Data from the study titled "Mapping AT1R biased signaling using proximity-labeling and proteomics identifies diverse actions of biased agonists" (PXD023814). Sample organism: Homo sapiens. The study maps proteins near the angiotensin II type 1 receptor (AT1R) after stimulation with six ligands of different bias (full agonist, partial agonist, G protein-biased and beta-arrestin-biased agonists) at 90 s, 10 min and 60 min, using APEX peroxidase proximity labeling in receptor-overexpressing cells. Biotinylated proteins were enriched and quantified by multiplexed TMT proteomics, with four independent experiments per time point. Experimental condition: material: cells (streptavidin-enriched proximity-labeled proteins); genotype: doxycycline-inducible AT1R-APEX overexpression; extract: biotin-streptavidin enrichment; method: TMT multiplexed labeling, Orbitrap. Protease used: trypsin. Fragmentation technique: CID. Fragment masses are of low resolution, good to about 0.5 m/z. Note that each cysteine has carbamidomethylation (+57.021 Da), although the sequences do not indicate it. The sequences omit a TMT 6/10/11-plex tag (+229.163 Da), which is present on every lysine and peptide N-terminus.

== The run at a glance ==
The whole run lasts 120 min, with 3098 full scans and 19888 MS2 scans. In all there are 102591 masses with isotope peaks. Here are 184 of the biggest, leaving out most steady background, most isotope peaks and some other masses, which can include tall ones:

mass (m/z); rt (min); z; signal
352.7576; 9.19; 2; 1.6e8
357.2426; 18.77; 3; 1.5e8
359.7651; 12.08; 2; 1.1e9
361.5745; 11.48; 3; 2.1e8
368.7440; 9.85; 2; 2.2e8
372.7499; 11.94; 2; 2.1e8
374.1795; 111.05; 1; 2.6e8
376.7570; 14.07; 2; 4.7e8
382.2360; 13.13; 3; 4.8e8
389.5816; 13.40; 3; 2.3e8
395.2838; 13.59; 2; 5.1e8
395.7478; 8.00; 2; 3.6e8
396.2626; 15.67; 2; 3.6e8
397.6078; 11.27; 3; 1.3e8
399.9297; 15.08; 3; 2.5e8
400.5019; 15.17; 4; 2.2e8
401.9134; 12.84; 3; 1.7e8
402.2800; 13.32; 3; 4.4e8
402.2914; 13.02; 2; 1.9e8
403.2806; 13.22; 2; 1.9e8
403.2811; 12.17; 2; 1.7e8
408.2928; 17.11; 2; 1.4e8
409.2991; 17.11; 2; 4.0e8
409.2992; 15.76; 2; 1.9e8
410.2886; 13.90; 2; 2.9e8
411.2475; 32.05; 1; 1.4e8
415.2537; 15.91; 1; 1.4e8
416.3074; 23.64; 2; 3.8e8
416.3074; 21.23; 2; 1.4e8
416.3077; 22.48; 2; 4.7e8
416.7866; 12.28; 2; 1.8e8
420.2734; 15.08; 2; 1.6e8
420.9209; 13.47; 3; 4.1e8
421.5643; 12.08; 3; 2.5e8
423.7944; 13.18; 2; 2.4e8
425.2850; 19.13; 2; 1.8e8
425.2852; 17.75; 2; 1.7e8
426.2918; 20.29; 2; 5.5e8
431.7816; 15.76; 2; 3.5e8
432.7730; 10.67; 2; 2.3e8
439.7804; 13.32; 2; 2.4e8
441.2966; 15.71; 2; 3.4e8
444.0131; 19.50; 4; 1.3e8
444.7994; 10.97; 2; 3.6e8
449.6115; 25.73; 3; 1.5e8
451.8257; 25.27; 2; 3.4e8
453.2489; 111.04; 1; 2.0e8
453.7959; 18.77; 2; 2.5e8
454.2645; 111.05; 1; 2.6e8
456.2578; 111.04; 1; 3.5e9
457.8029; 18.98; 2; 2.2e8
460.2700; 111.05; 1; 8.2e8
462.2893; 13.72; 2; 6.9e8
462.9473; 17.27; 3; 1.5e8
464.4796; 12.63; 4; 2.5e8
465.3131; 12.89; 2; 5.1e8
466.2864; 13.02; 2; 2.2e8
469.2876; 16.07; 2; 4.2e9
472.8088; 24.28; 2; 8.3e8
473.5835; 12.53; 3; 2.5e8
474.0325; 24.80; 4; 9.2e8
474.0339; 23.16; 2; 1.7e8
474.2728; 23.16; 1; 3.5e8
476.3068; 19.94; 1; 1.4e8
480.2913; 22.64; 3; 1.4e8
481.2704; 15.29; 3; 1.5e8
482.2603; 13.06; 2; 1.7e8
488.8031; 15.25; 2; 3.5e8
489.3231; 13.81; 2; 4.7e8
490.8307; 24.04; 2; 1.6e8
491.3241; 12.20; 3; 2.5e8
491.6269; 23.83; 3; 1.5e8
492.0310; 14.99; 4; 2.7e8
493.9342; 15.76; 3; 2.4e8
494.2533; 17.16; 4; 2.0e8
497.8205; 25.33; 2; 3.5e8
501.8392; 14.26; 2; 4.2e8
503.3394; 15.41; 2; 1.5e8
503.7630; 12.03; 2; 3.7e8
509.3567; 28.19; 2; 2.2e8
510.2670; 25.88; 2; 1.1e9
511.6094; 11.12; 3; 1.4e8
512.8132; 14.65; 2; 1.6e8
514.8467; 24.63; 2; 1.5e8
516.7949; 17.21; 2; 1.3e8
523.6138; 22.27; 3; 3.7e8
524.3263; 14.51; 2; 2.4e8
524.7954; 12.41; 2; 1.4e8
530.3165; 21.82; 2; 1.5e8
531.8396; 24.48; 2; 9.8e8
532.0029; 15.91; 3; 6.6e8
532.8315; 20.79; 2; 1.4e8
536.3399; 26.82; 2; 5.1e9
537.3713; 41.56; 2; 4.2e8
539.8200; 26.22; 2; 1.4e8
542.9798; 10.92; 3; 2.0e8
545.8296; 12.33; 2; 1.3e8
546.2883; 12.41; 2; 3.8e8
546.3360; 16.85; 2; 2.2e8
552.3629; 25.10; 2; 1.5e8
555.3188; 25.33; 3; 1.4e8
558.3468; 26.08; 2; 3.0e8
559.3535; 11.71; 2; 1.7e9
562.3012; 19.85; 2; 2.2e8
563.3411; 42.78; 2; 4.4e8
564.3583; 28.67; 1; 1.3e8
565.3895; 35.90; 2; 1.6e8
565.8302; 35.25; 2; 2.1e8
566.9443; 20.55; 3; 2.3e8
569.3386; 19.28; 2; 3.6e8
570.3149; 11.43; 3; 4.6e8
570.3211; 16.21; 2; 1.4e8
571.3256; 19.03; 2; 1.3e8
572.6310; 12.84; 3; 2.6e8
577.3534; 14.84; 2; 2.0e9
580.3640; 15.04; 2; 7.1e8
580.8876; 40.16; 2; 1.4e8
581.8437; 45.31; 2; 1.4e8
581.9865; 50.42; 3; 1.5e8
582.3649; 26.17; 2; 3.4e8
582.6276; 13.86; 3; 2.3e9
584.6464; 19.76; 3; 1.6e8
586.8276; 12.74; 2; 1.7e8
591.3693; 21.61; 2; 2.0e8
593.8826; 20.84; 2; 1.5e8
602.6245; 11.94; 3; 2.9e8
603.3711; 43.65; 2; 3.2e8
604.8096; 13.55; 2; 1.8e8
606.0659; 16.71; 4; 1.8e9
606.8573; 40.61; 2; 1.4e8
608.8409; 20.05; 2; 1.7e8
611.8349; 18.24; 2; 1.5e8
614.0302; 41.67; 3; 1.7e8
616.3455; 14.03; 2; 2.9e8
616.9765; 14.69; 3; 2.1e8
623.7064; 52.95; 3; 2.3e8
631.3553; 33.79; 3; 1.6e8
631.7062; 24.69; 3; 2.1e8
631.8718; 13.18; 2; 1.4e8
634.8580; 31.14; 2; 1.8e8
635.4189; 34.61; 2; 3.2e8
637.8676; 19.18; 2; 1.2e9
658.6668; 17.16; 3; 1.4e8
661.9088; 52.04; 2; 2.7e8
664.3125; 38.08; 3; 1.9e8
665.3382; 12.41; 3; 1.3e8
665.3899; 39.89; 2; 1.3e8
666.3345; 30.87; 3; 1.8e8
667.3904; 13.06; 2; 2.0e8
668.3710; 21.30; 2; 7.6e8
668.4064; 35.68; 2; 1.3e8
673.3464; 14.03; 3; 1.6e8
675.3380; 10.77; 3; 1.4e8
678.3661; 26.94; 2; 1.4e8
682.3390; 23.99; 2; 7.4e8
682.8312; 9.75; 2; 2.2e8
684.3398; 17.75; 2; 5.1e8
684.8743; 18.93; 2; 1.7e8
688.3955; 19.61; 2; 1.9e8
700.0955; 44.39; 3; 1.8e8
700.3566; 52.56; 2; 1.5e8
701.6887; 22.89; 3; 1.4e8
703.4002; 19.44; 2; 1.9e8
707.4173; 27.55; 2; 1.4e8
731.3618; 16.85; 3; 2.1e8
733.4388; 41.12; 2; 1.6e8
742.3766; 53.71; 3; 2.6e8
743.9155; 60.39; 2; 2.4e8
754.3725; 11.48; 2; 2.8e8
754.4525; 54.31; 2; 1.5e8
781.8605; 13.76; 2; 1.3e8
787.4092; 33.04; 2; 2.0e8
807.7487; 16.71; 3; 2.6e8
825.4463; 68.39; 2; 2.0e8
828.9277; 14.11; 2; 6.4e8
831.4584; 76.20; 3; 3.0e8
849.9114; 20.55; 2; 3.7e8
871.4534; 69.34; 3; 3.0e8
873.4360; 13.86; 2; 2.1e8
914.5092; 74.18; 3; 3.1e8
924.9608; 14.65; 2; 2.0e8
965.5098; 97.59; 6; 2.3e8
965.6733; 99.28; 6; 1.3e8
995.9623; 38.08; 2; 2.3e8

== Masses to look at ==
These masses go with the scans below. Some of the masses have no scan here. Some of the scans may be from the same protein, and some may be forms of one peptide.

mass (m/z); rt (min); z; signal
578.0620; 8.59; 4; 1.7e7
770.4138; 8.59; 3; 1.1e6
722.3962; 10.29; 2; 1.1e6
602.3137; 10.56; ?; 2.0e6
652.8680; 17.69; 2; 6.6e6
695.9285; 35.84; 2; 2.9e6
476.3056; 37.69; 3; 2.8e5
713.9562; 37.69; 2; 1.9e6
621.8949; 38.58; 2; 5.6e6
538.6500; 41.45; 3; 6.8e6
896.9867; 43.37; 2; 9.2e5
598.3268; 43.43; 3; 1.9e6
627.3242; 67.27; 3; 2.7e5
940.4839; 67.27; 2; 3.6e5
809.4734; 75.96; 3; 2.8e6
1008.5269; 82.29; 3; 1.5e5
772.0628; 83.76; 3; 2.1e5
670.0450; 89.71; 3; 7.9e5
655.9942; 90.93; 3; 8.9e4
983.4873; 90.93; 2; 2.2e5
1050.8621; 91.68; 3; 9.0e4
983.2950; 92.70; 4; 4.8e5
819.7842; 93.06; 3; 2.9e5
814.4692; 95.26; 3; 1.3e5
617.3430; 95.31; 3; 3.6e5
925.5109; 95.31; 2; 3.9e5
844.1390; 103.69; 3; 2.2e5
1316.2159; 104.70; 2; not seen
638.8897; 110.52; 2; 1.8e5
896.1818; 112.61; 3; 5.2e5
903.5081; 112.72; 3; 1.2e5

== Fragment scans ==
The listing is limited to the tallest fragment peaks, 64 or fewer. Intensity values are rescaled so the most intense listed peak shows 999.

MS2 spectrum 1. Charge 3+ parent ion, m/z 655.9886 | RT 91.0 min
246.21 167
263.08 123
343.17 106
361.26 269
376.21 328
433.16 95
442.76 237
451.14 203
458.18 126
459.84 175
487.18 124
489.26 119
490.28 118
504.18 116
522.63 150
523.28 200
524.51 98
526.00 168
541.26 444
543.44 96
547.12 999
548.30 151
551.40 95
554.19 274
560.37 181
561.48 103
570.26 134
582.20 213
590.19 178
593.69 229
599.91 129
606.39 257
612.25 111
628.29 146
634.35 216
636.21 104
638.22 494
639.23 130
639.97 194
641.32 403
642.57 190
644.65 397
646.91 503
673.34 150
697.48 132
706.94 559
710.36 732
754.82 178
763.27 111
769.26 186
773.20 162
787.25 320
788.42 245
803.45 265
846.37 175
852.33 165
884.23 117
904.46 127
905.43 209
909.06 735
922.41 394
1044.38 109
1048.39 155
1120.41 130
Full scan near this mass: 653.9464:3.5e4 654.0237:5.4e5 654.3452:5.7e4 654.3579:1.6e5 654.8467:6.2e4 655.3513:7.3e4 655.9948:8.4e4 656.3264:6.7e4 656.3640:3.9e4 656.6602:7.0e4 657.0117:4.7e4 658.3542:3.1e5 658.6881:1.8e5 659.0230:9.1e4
ID: SGLWNMSDWIWDAR
Estimated confidence: high
Fragment ions: 246.21 -> y2, 343.17 -> y3-18, 361.26 -> y3, 487.18 -> b3, 547.12 -> y4, 548.30 -> y4+i, 590.19 -> y9^2, 644.65 -> b9-18^2, 646.91 -> y10^2, 673.34 -> b4, 710.36 -> b10^2, 769.26 -> b5-18, 787.25 -> b5, 803.45 -> b11^2, 846.37 -> y6, 1048.39 -> y8, 1120.41 -> b8

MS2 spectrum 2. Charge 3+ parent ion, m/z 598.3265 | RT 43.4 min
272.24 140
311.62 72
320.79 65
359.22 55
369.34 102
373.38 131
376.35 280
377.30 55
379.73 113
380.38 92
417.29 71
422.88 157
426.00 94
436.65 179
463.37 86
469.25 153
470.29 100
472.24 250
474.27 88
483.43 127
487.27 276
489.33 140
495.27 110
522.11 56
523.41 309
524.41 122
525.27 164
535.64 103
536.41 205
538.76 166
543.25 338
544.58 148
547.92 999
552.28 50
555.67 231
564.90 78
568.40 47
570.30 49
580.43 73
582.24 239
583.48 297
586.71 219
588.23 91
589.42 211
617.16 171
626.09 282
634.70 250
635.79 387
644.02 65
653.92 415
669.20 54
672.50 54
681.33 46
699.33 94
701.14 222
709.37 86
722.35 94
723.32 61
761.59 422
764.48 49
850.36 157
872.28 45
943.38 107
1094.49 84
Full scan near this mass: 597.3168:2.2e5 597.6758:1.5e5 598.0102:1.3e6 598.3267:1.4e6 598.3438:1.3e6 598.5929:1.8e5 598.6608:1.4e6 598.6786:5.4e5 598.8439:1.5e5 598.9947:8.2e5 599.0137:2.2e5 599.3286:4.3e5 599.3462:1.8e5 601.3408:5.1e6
ID: EPSPPIDEVINTPR
Estimated confidence: high
Fragment ions: 272.24 -> y2, 359.22 -> b1, 373.38 -> y3, 469.25 -> y4-18, 472.24 -> y8^2, 483.43 -> b7^2, 487.27 -> y4, 525.27 -> b3-18, 538.76 -> b8-18^2, 543.25 -> b3, 547.92 -> b8^2, 568.40 -> y10-18^2, 582.24 -> y5-18, 588.23 -> b9-18^2, 626.09 -> y11^2, 653.92 -> b10^2, 669.20 -> y12^2, 681.33 -> y6-18, 699.33 -> y6, 761.59 -> b12^2, 850.36 -> b6, 943.38 -> y8, 1094.49 -> b8

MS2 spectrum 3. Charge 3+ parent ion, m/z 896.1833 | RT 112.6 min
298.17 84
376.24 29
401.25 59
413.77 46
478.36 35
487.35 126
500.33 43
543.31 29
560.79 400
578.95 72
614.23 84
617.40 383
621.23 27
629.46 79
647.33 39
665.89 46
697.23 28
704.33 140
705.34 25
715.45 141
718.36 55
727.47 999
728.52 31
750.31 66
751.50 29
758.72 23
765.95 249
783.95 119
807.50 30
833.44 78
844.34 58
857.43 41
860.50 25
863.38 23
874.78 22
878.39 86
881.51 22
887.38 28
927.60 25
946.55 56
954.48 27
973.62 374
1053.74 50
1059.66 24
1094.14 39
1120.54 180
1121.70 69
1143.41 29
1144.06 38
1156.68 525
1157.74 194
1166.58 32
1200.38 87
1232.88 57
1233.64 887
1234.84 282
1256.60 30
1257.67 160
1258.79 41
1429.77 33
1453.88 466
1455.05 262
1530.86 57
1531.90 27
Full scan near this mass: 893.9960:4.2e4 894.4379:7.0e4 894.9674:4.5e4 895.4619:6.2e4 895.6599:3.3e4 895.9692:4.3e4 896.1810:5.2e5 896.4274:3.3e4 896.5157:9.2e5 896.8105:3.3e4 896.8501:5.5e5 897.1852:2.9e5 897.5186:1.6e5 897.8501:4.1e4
ID: AELATEEFLPVTPILEGFVILR
Estimated confidence: high
Fragment ions: 401.25 -> y3, 487.35 -> b7^2, 500.33 -> y4, 543.31 -> b3, 560.79 -> b8^2, 578.95 -> y10^2, 614.23 -> b4, 617.40 -> b9^2, 647.33 -> y5, 704.33 -> y6, 705.34 -> y6+i, 715.45 -> b5 or b11^2, 727.47 -> y13^2, 765.95 -> b12^2, 783.95 -> y14^2, 833.44 -> y7, 844.34 -> b6, 857.43 -> y15^2, 927.60 -> b15^2, 946.55 -> y8, 973.62 -> b7, 1059.66 -> y9, 1094.14 -> b18^2, 1120.54 -> b8, 1121.70 -> b8+i, 1156.68 -> y10, 1157.74 -> y10+i, 1200.38 -> b20^2, 1233.64 -> b9, 1234.84 -> b9+i, 1256.60 -> b21^2, 1257.67 -> y11, 1258.79 -> y11+i, 1429.77 -> b11, 1453.88 -> y13, 1455.05 -> y13+i, 1530.86 -> b12, 1531.90 -> b12+i

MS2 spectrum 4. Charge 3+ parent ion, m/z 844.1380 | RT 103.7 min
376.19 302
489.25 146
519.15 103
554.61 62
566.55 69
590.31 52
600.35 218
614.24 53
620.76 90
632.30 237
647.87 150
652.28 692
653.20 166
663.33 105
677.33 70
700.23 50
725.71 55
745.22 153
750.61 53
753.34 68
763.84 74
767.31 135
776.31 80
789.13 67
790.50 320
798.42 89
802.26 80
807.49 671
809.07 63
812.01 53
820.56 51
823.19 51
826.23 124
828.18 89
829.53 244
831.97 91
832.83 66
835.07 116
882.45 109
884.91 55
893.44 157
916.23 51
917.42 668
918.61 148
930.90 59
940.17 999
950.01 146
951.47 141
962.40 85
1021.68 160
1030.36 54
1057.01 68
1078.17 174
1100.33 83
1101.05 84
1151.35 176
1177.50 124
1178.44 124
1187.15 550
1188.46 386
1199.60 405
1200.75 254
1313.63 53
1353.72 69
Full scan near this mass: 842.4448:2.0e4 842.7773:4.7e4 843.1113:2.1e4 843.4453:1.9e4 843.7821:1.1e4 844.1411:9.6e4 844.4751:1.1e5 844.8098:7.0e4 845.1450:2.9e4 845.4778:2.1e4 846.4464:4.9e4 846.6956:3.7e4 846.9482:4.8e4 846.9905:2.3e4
ID: TSTILGDITSIPELADYIK with a sodium ion in place of a proton (+21.982 Da) (unlocalised)
Estimated confidence: fairly high
Fragment ions: 376.19 -> y1, 489.25 -> y2, 519.15 -> b3, 600.35 -> y8^2, 614.24 -> b4-18, 632.30 -> b4, 647.87 -> y9-18^2, 652.28 -> y3, 653.20 -> y3+i, 700.23 -> y10^2, 767.31 -> y4, 790.50 -> b13^2, 798.42 -> y12-18^2, 802.26 -> b6, 807.49 -> y12^2, 882.45 -> b15^2, 893.44 -> y14^2, 917.42 -> b7, 918.61 -> b7+i, 930.90 -> b16-18^2, 940.17 -> b16^2, 950.01 -> y15^2, 951.47 -> y6, 1021.68 -> b17^2, 1030.36 -> b8, 1057.01 -> y17^2, 1078.17 -> b18^2, 1101.05 -> y18^2, 1199.60 -> y8, 1200.75 -> y8+i, 1313.63 -> b11-18

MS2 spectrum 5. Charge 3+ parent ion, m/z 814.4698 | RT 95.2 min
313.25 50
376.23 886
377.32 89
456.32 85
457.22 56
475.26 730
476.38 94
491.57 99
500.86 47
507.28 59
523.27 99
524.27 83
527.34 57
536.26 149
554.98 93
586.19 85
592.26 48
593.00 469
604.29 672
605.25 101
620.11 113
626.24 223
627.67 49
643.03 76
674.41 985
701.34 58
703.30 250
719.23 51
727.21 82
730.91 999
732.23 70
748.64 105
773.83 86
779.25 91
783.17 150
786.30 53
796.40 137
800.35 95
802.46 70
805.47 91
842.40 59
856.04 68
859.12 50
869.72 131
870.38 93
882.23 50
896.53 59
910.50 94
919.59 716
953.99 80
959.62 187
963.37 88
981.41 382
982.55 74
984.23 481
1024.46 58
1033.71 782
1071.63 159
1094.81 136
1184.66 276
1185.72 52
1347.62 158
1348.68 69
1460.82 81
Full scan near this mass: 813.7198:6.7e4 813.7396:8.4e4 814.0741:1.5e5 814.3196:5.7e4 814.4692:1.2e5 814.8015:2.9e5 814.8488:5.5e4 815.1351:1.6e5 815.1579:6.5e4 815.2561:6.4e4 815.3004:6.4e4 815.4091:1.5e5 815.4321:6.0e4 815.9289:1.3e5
ID: LLAVTDTGALYLYDVEVK
Estimated confidence: high
Fragment ions: 376.23 -> y1, 377.32 -> y1+i, 456.32 -> b2, 475.26 -> y2, 476.38 -> y2+i, 527.34 -> b3, 536.26 -> b9^2, 586.19 -> y3-18, 593.00 -> b10^2, 604.29 -> y3, 605.25 -> y3+i, 626.24 -> b4, 674.41 -> b11^2, 703.30 -> y4, 727.21 -> b5, 730.91 -> b12^2, 800.35 -> y12^2 or y5-18, 842.40 -> b6, 869.72 -> b14^2, 910.50 -> b15-18^2, 919.59 -> b15^2, 963.37 -> y6-18, 981.41 -> y6, 984.23 -> b16^2, 1024.46 -> b17-18^2, 1033.71 -> b17^2, 1071.63 -> b9, 1184.66 -> b10, 1185.72 -> b10+i, 1347.62 -> b11, 1348.68 -> b11+i, 1460.82 -> b12

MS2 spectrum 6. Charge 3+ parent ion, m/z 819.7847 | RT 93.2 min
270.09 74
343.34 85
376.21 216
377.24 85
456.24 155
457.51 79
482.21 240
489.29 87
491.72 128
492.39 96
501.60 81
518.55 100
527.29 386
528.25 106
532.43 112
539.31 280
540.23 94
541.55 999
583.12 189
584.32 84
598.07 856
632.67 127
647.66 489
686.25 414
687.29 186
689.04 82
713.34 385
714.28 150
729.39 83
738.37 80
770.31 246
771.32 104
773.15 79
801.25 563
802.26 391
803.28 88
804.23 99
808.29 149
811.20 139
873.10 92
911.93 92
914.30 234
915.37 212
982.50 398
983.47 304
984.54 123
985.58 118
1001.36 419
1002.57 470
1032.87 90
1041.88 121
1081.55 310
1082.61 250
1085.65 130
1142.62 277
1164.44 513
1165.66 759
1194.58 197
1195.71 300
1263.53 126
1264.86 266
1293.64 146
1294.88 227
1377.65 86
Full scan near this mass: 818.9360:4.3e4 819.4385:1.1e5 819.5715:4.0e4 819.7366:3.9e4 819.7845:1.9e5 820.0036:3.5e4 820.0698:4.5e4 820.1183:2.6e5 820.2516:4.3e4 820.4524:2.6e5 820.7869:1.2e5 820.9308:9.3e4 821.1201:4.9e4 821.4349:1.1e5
ID: LLAGEGPDVLVYSLDFGGHLR
Estimated confidence: high
Fragment ions: 456.24 -> b2, 457.51 -> y8^2, 482.21 -> y4, 527.29 -> b3, 528.25 -> b3+i, 539.31 -> y5, 540.23 -> y5+i, 583.12 -> y10^2, 598.07 -> b10^2, 632.67 -> y11^2, 647.66 -> b11^2, 686.25 -> y6, 687.29 -> y6+i, 689.04 -> y12^2, 713.34 -> b5, 714.28 -> b5+i, 729.39 -> y13-18^2 or b12^2, 738.37 -> y13^2, 770.31 -> b6, 771.32 -> b6+i, 801.25 -> y7, 873.10 -> y16^2, 914.30 -> y8, 982.50 -> b8, 983.47 -> b8+i, 1001.36 -> y9 or y19^2, 1081.55 -> b9, 1082.61 -> b9+i, 1085.65 -> b19^2, 1164.44 -> y10, 1194.58 -> b10, 1263.53 -> y11, 1293.64 -> b11

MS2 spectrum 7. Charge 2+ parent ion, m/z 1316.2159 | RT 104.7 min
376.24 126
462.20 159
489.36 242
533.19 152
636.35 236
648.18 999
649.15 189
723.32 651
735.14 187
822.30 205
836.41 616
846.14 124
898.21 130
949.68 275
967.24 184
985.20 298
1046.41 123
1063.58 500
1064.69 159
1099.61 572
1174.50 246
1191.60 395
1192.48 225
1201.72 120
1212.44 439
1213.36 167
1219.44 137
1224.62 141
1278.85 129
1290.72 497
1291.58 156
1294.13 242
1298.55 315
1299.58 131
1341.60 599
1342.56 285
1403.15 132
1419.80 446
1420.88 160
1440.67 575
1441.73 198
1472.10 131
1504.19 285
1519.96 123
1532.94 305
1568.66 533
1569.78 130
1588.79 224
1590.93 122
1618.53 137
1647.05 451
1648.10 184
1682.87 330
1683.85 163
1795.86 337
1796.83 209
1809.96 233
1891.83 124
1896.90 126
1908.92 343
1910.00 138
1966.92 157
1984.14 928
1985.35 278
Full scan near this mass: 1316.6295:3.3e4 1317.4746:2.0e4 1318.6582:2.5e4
ID: TMADSSYNLEVQNILSFLK
Estimated confidence: high
Fragment ions: 376.24 -> y1, 462.20 -> b2, 489.36 -> y2, 533.19 -> b3, 636.35 -> y3, 648.18 -> b4, 649.15 -> b4+i, 723.32 -> y4, 735.14 -> b5, 822.30 -> b6, 836.41 -> y5, 949.68 -> y6, 967.24 -> b7-18, 985.20 -> b7, 1063.58 -> y7, 1064.69 -> y7+i, 1099.61 -> b8, 1191.60 -> y8, 1192.48 -> y8+i, 1212.44 -> b9, 1213.36 -> b9+i, 1290.72 -> y9, 1291.58 -> y9+i, 1341.60 -> b10, 1342.56 -> b10+i, 1419.80 -> y10, 1420.88 -> y10+i, 1440.67 -> b11, 1441.73 -> b11+i, 1532.94 -> y11, 1568.66 -> b12, 1569.78 -> b12+i, 1647.05 -> y12, 1648.10 -> y12+i, 1682.87 -> b13, 1683.85 -> b13+i, 1795.86 -> b14, 1796.83 -> b14+i, 1809.96 -> y13, 1891.83 -> b15-17, 1896.90 -> y14, 1908.92 -> b15, 1910.00 -> b15+i, 1984.14 -> y15

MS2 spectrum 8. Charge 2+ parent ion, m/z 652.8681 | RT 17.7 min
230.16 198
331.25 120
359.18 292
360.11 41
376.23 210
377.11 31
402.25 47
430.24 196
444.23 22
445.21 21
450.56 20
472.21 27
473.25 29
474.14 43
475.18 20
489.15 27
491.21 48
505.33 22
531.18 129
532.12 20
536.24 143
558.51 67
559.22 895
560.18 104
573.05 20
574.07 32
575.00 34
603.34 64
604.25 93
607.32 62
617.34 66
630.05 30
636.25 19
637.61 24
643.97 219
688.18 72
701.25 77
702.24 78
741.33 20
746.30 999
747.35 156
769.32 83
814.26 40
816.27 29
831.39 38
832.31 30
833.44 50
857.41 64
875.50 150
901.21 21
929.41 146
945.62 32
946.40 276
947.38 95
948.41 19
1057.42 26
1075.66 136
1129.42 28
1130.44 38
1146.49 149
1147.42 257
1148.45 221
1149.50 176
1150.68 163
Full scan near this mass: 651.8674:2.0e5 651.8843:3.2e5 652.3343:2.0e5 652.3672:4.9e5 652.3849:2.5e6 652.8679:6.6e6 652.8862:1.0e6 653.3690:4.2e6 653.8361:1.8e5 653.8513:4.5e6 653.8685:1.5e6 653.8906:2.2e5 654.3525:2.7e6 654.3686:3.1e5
ID: QMDPLDK
Estimated confidence: low
Runners-up: EAEPLCK, very low
The fragments do not clearly separate these candidates.
Fragment ions (best match): 359.18 -> y1-17, 360.11 -> y1-17+i, 376.23 -> y1, 377.11 -> y1+i, 472.21 -> b2-17, 473.25 -> y2-18, 489.15 -> b2, 491.21 -> y2, 604.25 -> b3 or y3, 643.97 -> precursor-18^2, 701.25 -> b4, 814.26 -> b5, 929.41 -> b6

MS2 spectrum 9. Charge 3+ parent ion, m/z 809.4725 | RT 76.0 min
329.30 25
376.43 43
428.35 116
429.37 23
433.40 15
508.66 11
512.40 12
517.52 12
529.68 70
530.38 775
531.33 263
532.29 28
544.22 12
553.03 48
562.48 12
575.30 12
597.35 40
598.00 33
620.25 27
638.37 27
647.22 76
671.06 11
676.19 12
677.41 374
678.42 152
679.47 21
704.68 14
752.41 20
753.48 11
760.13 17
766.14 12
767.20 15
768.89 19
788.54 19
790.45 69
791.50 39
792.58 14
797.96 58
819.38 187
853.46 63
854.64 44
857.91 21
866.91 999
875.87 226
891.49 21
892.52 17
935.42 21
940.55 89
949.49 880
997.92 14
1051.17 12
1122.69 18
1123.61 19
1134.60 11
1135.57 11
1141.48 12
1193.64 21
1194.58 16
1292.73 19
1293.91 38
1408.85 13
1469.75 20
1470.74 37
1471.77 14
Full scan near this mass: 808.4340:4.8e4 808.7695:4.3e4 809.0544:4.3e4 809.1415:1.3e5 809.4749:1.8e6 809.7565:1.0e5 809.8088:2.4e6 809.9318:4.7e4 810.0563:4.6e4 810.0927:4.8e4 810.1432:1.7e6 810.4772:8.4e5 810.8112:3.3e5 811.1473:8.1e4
ID: VVPINTPTAAVDQTLFPGK
Estimated confidence: high
Fragment ions: 329.30 -> b1, 376.43 -> y1, 428.35 -> b2, 429.37 -> b2+i, 530.38 -> y3, 531.33 -> y3+i, 553.03 -> b9-18^2, 597.35 -> b10^2, 638.37 -> b4, 647.22 -> b11^2, 677.41 -> y4, 678.42 -> y4+i, 752.41 -> b5, 753.48 -> b5+i, 790.45 -> y5, 791.50 -> y5+i, 819.38 -> b14^2, 853.46 -> b6, 854.64 -> b6+i, 866.91 -> b15-18^2, 875.87 -> b15^2, 891.49 -> y6, 949.49 -> b16^2, 1193.64 -> b10, 1194.58 -> b10+i

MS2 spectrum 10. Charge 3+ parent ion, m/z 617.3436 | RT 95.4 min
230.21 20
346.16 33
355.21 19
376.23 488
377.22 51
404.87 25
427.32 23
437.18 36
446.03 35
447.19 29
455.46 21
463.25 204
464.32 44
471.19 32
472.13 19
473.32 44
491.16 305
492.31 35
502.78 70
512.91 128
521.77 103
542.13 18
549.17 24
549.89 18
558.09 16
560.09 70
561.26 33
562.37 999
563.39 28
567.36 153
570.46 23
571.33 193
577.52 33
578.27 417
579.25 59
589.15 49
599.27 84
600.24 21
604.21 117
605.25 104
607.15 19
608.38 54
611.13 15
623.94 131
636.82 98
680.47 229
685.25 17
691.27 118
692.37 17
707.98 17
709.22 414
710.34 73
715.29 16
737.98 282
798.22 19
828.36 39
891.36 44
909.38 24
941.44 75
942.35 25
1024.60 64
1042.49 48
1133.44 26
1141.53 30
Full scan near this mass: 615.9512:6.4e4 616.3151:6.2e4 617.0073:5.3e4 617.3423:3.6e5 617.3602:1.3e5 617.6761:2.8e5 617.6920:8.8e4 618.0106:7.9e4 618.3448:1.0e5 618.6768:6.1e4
ID: PLCDLLTVMDSK
Estimated confidence: high
Fragment ions: 376.23 -> y1, 377.22 -> y1+i, 404.87 -> y5^2, 463.25 -> y2, 464.32 -> y2+i, 471.19 -> b6^2, 502.78 -> y7-18^2, 512.91 -> b7-18^2, 521.77 -> b7^2, 562.37 -> b8-18^2, 571.33 -> b8^2, 578.27 -> y3, 579.25 -> y3+i, 636.82 -> b9^2, 691.27 -> y4-18, 692.37 -> y4-18+i, 709.22 -> y4, 710.34 -> y4+i, 715.29 -> b4, 737.98 -> b11^2, 828.36 -> b5, 909.38 -> y6, 941.44 -> b6, 942.35 -> b6+i, 1024.60 -> b7-18, 1042.49 -> b7, 1141.53 -> b8

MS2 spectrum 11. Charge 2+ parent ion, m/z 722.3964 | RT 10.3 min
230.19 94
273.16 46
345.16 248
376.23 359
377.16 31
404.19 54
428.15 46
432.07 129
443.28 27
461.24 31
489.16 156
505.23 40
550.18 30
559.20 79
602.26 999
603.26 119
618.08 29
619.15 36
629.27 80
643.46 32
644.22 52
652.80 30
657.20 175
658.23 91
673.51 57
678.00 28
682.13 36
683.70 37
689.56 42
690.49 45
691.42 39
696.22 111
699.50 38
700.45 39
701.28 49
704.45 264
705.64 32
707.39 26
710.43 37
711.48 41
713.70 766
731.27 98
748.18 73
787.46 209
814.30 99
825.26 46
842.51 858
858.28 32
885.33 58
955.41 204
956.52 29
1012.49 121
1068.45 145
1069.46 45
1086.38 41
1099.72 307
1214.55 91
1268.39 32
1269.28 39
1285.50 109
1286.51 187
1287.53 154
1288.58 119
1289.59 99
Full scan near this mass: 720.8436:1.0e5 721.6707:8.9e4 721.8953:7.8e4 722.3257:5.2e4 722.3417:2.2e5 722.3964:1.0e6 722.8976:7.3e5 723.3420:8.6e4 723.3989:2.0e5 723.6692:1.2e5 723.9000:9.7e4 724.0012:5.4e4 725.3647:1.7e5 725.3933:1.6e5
ID: DSGPAGQPEK
Estimated confidence: high
Fragment ions: 345.16 -> b1, 376.23 -> y1, 377.16 -> y1+i, 404.19 -> a2, 432.07 -> b2, 461.24 -> a3, 489.16 -> b3, 505.23 -> y2, 602.26 -> y3, 603.26 -> y3+i, 629.27 -> a5, 657.20 -> b5, 658.23 -> b5+i, 696.22 -> b6-18, 713.70 -> precursor-18^2, 787.46 -> y5, 814.30 -> a7, 825.26 -> b7-17, 842.51 -> b7, 858.28 -> y6, 955.41 -> y7, 956.52 -> y7+i, 1012.49 -> y8, 1068.45 -> b9, 1069.46 -> b9+i, 1099.72 -> y9

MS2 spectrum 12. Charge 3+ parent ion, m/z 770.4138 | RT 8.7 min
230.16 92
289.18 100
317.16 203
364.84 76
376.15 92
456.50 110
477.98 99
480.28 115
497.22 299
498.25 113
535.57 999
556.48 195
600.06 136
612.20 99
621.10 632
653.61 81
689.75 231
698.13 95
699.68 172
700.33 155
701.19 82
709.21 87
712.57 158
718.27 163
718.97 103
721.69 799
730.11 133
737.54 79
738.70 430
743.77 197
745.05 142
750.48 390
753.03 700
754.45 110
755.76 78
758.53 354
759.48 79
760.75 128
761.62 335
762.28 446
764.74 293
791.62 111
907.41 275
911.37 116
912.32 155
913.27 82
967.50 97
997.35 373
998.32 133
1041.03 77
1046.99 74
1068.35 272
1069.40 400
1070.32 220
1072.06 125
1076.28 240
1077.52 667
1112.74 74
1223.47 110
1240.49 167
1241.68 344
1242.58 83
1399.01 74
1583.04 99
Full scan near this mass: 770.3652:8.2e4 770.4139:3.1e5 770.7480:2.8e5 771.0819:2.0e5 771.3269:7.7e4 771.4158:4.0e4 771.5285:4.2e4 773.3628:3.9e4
ID: SPGTRPEDEAEGKPPQR
Estimated confidence: high
Fragment ions: 289.18 -> a1, 317.16 -> b1, 364.84 -> b5^2, 456.50 -> y6^2, 477.98 -> b7^2, 497.22 -> y4, 498.25 -> y4+i, 535.57 -> b8^2, 556.48 -> y8^2, 600.06 -> b9^2, 621.10 -> y9^2, 699.68 -> b11^2, 712.57 -> b16^3, 791.62 -> y12^2, 907.41 -> b13^2, 911.37 -> y6, 997.35 -> y16^2, 1068.35 -> b16^2, 1069.40 -> b8, 1070.32 -> b8+i, 1240.49 -> y9

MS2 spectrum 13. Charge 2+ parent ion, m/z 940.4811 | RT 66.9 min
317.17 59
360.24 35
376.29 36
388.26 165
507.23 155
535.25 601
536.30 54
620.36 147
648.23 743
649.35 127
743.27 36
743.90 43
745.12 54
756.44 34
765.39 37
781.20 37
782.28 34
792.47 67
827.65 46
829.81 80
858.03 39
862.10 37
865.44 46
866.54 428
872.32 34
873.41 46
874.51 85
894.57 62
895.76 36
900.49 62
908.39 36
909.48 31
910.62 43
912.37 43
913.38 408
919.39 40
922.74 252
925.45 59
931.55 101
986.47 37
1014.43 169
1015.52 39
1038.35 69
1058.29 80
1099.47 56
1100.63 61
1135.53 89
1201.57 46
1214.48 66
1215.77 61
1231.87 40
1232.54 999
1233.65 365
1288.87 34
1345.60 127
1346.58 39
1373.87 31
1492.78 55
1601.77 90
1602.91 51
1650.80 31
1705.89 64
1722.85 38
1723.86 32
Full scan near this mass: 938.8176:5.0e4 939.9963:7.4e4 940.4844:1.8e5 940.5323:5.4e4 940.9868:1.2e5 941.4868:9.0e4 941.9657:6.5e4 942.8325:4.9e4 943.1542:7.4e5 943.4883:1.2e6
ID: SAFLPPGDFLVCGDR
Estimated confidence: high
Fragment ions: 317.17 -> b1, 360.24 -> a2, 388.26 -> b2, 507.23 -> y4 or a3, 535.25 -> b3, 536.30 -> b3+i, 620.36 -> a4, 648.23 -> b4, 649.35 -> b4+i, 866.54 -> y7, 931.55 -> precursor-18^2, 986.47 -> a8, 1014.43 -> b8, 1015.52 -> b8+i, 1038.35 -> y9, 1135.53 -> y10, 1214.48 -> y11-18, 1232.54 -> y11, 1233.65 -> y11+i, 1345.60 -> y12, 1346.58 -> y12+i, 1373.87 -> b11, 1492.78 -> y13, 1705.89 -> b14

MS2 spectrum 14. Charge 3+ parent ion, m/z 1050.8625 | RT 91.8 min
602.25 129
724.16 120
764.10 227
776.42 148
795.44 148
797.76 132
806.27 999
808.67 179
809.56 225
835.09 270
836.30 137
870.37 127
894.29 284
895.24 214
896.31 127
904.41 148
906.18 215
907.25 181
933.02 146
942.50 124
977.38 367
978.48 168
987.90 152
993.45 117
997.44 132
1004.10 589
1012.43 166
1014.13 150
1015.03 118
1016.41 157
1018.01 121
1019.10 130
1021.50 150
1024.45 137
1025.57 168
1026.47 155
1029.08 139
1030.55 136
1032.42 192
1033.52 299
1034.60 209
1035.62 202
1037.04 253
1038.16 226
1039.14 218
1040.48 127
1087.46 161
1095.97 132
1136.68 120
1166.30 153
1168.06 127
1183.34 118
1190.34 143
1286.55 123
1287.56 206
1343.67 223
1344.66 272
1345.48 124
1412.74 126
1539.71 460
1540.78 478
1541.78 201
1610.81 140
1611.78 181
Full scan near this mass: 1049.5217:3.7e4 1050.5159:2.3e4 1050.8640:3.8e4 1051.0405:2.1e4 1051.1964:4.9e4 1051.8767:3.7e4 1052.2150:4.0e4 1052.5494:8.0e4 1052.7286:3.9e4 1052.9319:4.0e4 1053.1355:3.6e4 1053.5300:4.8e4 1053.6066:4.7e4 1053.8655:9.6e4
ID: YMSLAVCELDQPGLGPLVAAACSDGAVR at M+1
Estimated confidence: medium
Runners-up: YMSLAVCELDQ[Deamidated]PGLGPLVAAACSDGAVR, very low
A deamidated peptide is hard to tell from a heavier isotope of the unmodified one.
Fragment ions (best match): 724.16 -> b4, 764.10 -> y7, 795.44 -> b5, 806.27 -> y17^2, 835.09 -> y8, 894.29 -> b6, 906.18 -> y9, 977.38 -> y10, 978.48 -> y10+i, 1183.34 -> b8, 1286.55 -> y13, 1343.67 -> y14, 1539.71 -> b11, 1540.78 -> b11+i, 1610.81 -> y17

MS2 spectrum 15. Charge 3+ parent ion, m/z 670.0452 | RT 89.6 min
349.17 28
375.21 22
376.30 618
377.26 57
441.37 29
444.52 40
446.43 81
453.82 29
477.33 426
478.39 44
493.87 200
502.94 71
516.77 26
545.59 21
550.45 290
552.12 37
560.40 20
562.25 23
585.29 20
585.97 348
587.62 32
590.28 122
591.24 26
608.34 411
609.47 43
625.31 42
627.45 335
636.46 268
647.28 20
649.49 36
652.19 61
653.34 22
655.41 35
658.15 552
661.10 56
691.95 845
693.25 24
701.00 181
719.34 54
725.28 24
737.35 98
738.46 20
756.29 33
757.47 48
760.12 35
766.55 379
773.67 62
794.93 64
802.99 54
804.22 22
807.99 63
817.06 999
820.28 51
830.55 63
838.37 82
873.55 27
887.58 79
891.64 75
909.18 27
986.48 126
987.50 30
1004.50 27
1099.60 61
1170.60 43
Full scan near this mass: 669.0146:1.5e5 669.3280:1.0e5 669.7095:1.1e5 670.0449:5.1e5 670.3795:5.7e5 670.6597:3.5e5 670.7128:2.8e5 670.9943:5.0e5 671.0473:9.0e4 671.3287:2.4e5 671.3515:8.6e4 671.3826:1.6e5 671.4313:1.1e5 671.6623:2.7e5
ID: QGIIDMVLATEMTK
Estimated confidence: high
Fragment ions: 376.30 -> y1, 377.26 -> y1+i, 477.33 -> y2, 478.39 -> y2+i, 493.87 -> b7^2, 550.45 -> b8^2, 585.97 -> b9^2, 590.28 -> y3-18, 591.24 -> y3-18+i, 608.34 -> y3, 609.47 -> y3+i, 636.46 -> b10^2, 691.95 -> b11-18^2, 701.00 -> b11^2, 719.34 -> y4-18, 737.35 -> y4, 766.55 -> b12^2, 817.06 -> b13^2, 838.37 -> y5, 887.58 -> b6, 986.48 -> b7, 987.50 -> b7+i, 1004.50 -> y7-18, 1099.60 -> b8, 1170.60 -> b9

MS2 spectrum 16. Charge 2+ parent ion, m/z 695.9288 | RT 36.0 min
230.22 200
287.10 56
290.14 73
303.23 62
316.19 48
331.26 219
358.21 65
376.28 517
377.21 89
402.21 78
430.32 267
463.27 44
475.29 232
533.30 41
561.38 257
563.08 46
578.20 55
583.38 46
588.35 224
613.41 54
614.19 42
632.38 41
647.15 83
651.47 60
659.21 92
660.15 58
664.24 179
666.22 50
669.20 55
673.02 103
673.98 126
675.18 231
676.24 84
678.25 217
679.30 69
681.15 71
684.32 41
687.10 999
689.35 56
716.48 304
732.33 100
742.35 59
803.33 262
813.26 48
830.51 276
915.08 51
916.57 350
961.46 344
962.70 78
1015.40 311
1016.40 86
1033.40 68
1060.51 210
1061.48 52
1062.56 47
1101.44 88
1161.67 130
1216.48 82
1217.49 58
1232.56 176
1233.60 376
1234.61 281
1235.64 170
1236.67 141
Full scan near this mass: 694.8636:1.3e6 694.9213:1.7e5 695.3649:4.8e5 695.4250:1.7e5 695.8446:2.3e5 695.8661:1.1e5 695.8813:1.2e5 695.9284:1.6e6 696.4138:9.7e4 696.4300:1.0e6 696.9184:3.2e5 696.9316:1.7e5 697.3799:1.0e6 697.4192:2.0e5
ID: TVMNGALVK
Estimated confidence: high
Fragment ions: 303.23 -> a1, 331.26 -> b1, 358.21 -> y1-18, 376.28 -> y1, 377.21 -> y1+i, 402.21 -> a2, 430.32 -> b2, 475.29 -> y2, 533.30 -> a3, 561.38 -> b3, 588.35 -> y3, 659.21 -> y4, 675.18 -> b4, 676.24 -> b4+i, 687.10 -> precursor-18^2, 716.48 -> y5, 732.33 -> b5, 803.33 -> b6, 830.51 -> y6, 916.57 -> b7, 961.46 -> y7, 1015.40 -> b8, 1016.40 -> b8+i, 1060.51 -> y8, 1061.48 -> y8+i

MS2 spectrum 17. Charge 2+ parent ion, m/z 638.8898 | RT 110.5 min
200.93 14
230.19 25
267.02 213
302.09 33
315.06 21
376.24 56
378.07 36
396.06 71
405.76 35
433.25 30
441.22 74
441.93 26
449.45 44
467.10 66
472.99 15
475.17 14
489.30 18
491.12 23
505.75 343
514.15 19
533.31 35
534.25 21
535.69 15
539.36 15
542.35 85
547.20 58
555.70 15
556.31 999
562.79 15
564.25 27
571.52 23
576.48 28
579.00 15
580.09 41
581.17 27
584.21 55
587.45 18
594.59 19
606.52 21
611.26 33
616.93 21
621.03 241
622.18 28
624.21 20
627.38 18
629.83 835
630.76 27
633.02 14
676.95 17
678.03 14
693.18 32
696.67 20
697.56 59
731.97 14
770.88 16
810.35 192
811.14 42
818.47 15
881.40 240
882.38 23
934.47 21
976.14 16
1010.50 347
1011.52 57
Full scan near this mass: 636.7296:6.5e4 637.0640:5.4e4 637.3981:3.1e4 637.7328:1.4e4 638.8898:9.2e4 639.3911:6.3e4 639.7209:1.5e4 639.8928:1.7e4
ID: ILQLLAETF
Estimated confidence: high
Fragment ions: 267.02 -> y2, 315.06 -> a1, 378.07 -> y3-18, 396.06 -> y3, 467.10 -> y4, 556.31 -> a3, 580.09 -> y5, 584.21 -> b3, 629.83 -> precursor-18^2, 693.18 -> y6, 810.35 -> b5, 881.40 -> b6, 882.38 -> b6+i, 934.47 -> y8, 1010.50 -> b7, 1011.52 -> b7+i

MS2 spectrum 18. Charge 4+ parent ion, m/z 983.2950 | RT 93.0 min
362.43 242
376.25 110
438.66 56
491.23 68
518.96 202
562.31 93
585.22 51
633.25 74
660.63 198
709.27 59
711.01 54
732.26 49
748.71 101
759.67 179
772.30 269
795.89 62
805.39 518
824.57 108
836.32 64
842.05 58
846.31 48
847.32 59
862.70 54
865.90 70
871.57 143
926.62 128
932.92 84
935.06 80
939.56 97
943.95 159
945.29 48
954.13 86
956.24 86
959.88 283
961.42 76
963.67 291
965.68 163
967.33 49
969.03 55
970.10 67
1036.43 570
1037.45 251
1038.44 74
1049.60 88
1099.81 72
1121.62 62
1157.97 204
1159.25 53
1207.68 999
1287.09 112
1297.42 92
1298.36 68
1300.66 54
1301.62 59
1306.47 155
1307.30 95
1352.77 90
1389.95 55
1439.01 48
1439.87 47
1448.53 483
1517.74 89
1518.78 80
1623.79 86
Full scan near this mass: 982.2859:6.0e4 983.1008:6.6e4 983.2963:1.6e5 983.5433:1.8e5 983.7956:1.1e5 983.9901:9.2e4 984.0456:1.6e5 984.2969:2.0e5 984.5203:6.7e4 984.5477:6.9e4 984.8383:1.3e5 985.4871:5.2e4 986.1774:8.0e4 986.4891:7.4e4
ID: VRPLLTFLPLNAQENHGLAVPTPSVPDDFADK
Estimated confidence: high
Fragment ions: 376.25 -> y1, 491.23 -> y2, 518.96 -> y7^2, 562.31 -> y3, 660.63 -> y10^2, 709.27 -> y4, 748.71 -> b18^3, 759.67 -> y12^2, 772.30 -> b19^3, 805.39 -> b20^3, 824.57 -> y5, 871.57 -> b22^3, 932.92 -> b24^3, 939.56 -> y6, 965.68 -> b25^3, 1036.43 -> y7, 1037.45 -> y7+i, 1157.97 -> b19^2, 1207.68 -> b20^2, 1297.42 -> b22-18^2, 1301.62 -> y10-18, 1306.47 -> b22^2, 1439.01 -> b25-18^2, 1517.74 -> y12, 1518.78 -> y12+i

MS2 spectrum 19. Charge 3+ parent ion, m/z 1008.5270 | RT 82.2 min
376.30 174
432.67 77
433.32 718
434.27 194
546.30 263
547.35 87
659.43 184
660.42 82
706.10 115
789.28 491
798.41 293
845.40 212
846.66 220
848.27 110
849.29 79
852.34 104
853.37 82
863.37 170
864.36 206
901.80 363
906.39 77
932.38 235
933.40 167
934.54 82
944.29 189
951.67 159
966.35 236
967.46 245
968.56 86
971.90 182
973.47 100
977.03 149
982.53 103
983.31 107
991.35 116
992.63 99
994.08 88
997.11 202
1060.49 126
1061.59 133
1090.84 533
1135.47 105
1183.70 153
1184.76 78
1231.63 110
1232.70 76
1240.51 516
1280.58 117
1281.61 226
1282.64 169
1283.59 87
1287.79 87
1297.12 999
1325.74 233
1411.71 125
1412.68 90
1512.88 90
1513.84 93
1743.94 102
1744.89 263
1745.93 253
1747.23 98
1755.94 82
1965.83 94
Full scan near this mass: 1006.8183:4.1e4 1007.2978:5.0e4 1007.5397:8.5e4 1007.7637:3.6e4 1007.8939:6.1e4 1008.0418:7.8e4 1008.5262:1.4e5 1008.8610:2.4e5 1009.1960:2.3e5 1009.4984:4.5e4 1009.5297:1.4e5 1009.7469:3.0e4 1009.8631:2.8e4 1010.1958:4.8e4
ID: FIQYANPAFETTMGYQSGELIGK
Estimated confidence: high
Fragment ions: 376.30 -> y1, 433.32 -> y2, 434.27 -> y2+i, 546.30 -> y3, 547.35 -> y3+i, 659.43 -> y4, 660.42 -> y4+i, 706.10 -> b10^2 or y11^2, 845.40 -> y6, 852.34 -> b5, 932.38 -> y7, 933.40 -> y7+i, 966.35 -> b6, 971.90 -> y16-18^2, 973.47 -> b15-18^2, 982.53 -> b15^2, 1060.49 -> y8, 1280.58 -> y10, 1281.61 -> b9, 1282.64 -> b9+i, 1411.71 -> y11, 1412.68 -> y11+i, 1512.88 -> y12, 1513.84 -> y12+i, 1743.94 -> b13

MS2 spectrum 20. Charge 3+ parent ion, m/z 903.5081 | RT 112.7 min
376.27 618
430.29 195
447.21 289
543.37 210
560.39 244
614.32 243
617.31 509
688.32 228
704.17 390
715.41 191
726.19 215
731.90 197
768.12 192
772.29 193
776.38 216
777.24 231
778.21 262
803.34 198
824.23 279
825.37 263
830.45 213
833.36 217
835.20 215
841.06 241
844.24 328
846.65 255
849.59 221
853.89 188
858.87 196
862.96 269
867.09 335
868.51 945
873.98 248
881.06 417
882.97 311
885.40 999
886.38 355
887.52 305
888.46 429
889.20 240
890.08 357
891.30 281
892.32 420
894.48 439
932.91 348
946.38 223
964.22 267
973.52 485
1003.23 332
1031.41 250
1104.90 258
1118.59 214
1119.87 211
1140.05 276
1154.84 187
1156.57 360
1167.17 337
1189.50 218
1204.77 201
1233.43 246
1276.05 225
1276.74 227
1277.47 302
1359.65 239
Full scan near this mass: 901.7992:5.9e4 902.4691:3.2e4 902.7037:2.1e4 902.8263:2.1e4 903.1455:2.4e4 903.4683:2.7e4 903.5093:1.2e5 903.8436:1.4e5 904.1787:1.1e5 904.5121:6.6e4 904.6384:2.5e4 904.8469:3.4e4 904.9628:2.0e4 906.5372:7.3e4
ID: no reliable match

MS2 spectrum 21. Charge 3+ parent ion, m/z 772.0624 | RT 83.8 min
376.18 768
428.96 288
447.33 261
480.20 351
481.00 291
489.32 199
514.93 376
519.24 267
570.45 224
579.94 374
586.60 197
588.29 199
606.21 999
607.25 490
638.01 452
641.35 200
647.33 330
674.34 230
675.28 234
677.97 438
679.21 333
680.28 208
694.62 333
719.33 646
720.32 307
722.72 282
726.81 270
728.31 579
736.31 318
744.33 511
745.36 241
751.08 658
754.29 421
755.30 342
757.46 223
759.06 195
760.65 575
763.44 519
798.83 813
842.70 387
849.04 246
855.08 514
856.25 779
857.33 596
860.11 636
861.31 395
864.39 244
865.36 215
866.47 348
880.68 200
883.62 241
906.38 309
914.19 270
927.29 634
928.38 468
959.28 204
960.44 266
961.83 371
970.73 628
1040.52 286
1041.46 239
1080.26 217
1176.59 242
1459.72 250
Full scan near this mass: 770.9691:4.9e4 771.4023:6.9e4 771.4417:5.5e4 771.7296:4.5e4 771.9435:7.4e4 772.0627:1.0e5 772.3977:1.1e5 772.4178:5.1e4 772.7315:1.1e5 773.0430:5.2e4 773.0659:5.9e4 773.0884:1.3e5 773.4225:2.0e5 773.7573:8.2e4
ID: MASPEDVSEVLAHIGTCLR
Estimated confidence: high
Fragment ions: 519.24 -> b3, 570.45 -> y10^2, 588.29 -> b9^2, 606.21 -> y5, 607.25 -> y5+i, 638.01 -> b10^2, 677.97 -> y12^2, 694.62 -> b11^2, 719.33 -> y6, 720.32 -> y6+i, 728.31 -> y13^2, 798.83 -> b13^2, 855.08 -> b14^2, 856.25 -> y7, 860.11 -> b6, 861.31 -> b6+i, 883.62 -> b15^2, 927.29 -> y8, 928.38 -> y8+i, 959.28 -> b7, 1040.52 -> y9, 1041.46 -> y9+i

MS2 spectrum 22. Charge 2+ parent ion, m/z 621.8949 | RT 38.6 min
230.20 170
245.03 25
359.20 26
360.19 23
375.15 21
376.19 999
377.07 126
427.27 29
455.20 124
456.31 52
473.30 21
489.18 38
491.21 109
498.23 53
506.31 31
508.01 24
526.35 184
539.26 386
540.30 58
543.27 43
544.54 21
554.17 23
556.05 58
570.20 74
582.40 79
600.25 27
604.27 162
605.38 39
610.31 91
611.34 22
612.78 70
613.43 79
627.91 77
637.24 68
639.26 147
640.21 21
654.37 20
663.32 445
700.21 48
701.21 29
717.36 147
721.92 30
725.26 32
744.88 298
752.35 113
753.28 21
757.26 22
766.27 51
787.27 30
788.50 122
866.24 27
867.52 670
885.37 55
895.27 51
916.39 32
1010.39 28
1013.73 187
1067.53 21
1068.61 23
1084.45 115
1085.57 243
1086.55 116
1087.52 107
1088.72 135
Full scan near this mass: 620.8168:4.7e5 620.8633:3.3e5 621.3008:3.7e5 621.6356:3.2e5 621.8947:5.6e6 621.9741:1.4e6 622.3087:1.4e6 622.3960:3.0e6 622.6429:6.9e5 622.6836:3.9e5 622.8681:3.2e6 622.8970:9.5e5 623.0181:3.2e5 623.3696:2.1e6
ID: PQALLDK
Estimated confidence: high
Fragment ions: 376.19 -> y1, 377.07 -> y1+i, 427.27 -> a2, 455.20 -> b2, 456.31 -> b2+i, 473.30 -> y2-18, 491.21 -> y2, 498.23 -> a3, 526.35 -> b3, 604.27 -> y3, 605.38 -> y3+i, 612.78 -> precursor-18^2, 639.26 -> b4, 640.21 -> b4+i, 717.36 -> y4, 752.35 -> b5, 753.28 -> b5+i, 788.50 -> y5, 867.52 -> b6, 916.39 -> y6

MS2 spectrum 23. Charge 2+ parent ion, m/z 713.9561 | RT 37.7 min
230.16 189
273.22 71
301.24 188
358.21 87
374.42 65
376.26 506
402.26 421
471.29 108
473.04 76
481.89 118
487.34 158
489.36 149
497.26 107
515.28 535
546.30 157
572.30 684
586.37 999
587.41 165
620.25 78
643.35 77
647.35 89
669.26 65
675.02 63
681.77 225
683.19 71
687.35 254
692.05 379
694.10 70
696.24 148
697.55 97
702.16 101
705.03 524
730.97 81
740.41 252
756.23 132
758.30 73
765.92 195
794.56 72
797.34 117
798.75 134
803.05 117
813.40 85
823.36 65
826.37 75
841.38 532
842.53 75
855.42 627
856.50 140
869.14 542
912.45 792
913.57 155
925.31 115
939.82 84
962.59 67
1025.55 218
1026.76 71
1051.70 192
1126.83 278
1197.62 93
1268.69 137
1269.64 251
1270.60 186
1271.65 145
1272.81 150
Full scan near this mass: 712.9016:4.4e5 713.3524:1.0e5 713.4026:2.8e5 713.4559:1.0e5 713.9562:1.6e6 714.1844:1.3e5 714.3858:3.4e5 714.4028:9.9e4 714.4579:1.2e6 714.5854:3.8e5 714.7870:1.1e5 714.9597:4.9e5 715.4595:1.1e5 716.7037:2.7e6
ID: ATLGPATPLK
Estimated confidence: high
Fragment ions: 273.22 -> a1, 301.24 -> b1, 358.21 -> y1-18, 374.42 -> a2, 376.26 -> y1, 402.26 -> b2, 471.29 -> y2-18, 487.34 -> a3, 489.36 -> y2, 497.26 -> b3-18, 515.28 -> b3, 572.30 -> b4, 586.37 -> y3, 587.41 -> y3+i, 687.35 -> y4, 705.03 -> precursor-18^2, 740.41 -> b6, 758.30 -> y5, 823.36 -> b7-18, 841.38 -> b7, 842.53 -> b7+i, 855.42 -> y6, 856.50 -> y6+i, 912.45 -> y7, 913.57 -> y7+i, 1025.55 -> y8, 1051.70 -> b9, 1126.83 -> y9

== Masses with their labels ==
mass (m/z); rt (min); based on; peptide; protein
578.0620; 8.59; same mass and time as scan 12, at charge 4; SPGTRPEDEAEGKPPQR; SLC6A6
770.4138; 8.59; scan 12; SPGTRPEDEAEGKPPQR; SLC6A6
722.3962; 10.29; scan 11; DSGPAGQPEK; C6orf132
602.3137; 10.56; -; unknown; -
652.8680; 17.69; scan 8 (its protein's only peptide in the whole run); QMDPLDK (uncertain); DLGAP1, if the peptide is right (rests on one peptide)
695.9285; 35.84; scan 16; TVMNGALVK; SLC6A6
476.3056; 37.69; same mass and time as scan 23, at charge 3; ATLGPATPLK; C6orf132
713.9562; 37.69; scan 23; ATLGPATPLK; C6orf132
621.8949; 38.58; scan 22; PQALLDK; FERMT2
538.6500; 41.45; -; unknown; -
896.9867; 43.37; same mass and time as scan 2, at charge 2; EPSPPIDEVINTPR; KPNA6
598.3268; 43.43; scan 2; EPSPPIDEVINTPR; KPNA6
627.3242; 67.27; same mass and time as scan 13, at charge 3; SAFLPPGDFLVCGDR; WDR6
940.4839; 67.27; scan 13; SAFLPPGDFLVCGDR; WDR6
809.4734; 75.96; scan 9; VVPINTPTAAVDQTLFPGK; WDR6
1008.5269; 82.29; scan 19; FIQYANPAFETTMGYQSGELIGK; PDE8A
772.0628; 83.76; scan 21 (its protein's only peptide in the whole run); MASPEDVSEVLAHIGTCLR; CARMIL1 (rests on one peptide)
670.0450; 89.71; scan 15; QGIIDMVLATEMTK; PDE8A
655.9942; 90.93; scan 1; SGLWNMSDWIWDAR; WDR6
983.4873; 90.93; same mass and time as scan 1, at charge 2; SGLWNMSDWIWDAR; WDR6
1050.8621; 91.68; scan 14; YMSLAVCELDQPGLGPLVAAACSDGAVR at M+1 (uncertain); WDR6
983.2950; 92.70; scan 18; VRPLLTFLPLNAQENHGLAVPTPSVPDDFADK; C6orf132
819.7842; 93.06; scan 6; LLAGEGPDVLVYSLDFGGHLR; WDR6
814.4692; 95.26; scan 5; LLAVTDTGALYLYDVEVK; WDR6
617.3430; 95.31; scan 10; PLCDLLTVMDSK; KPNA6 (or a close relative)
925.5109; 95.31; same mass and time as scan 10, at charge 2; PLCDLLTVMDSK; KPNA6 (or a close relative)
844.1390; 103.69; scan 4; TSTILGDITSIPELADYIK with a sodium ion in place of a proton (+21.982 Da) (unlocalised); FERMT2
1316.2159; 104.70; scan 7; TMADSSYNLEVQNILSFLK; FERMT2
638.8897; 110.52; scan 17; ILQLLAETF; WDR6
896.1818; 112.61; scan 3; AELATEEFLPVTPILEGFVILR; PSMD2
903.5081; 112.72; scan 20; unknown; -

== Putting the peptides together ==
- Scans 1, 5, 6, 9, 13, 14 and 17: 7 peptides of tRNA (34-2'-O)-methyltransferase regulator WDR6 (WDR6, Q9NNW5). These scans cover residues 31-51, 110-123, 362-379, 419-437, 497-511, 862-889 and 899-907 of its 1121 residues.
- Scans 2 and 10: 2 peptides of Importin subunit alpha-7 (KPNA6, O60684). These scans cover residues 111-124 and 425-436 of its 536 residues. 1 of the peptides could also come from a close relative.
- Scans 4, 7 and 22: 3 peptides of Fermitin family homolog 2 (FERMT2, Q96AC1). These scans cover residues 239-245, 362-380 and 479-497 of its 680 residues.
- Scans 11, 18 and 23: 3 peptides of Uncharacterized protein C6orf132 (C6orf132, Q5T0Z8). These scans cover residues 75-106, 665-674 and 710-719 of its 1188 residues.
- Scans 12 and 16: 2 peptides of Sodium- and chloride-dependent taurine transporter (SLC6A6, P31641). These scans cover residues 25-41 and 602-610 of its 620 residues.
- Scans 15 and 19: 2 peptides of High affinity cAMP-specific and IBMX-insensitive 3',5'-cyclic phosphodiesterase 8A (PDE8A, O60658). These scans cover residues 236-258 and 659-672 of its 829 residues.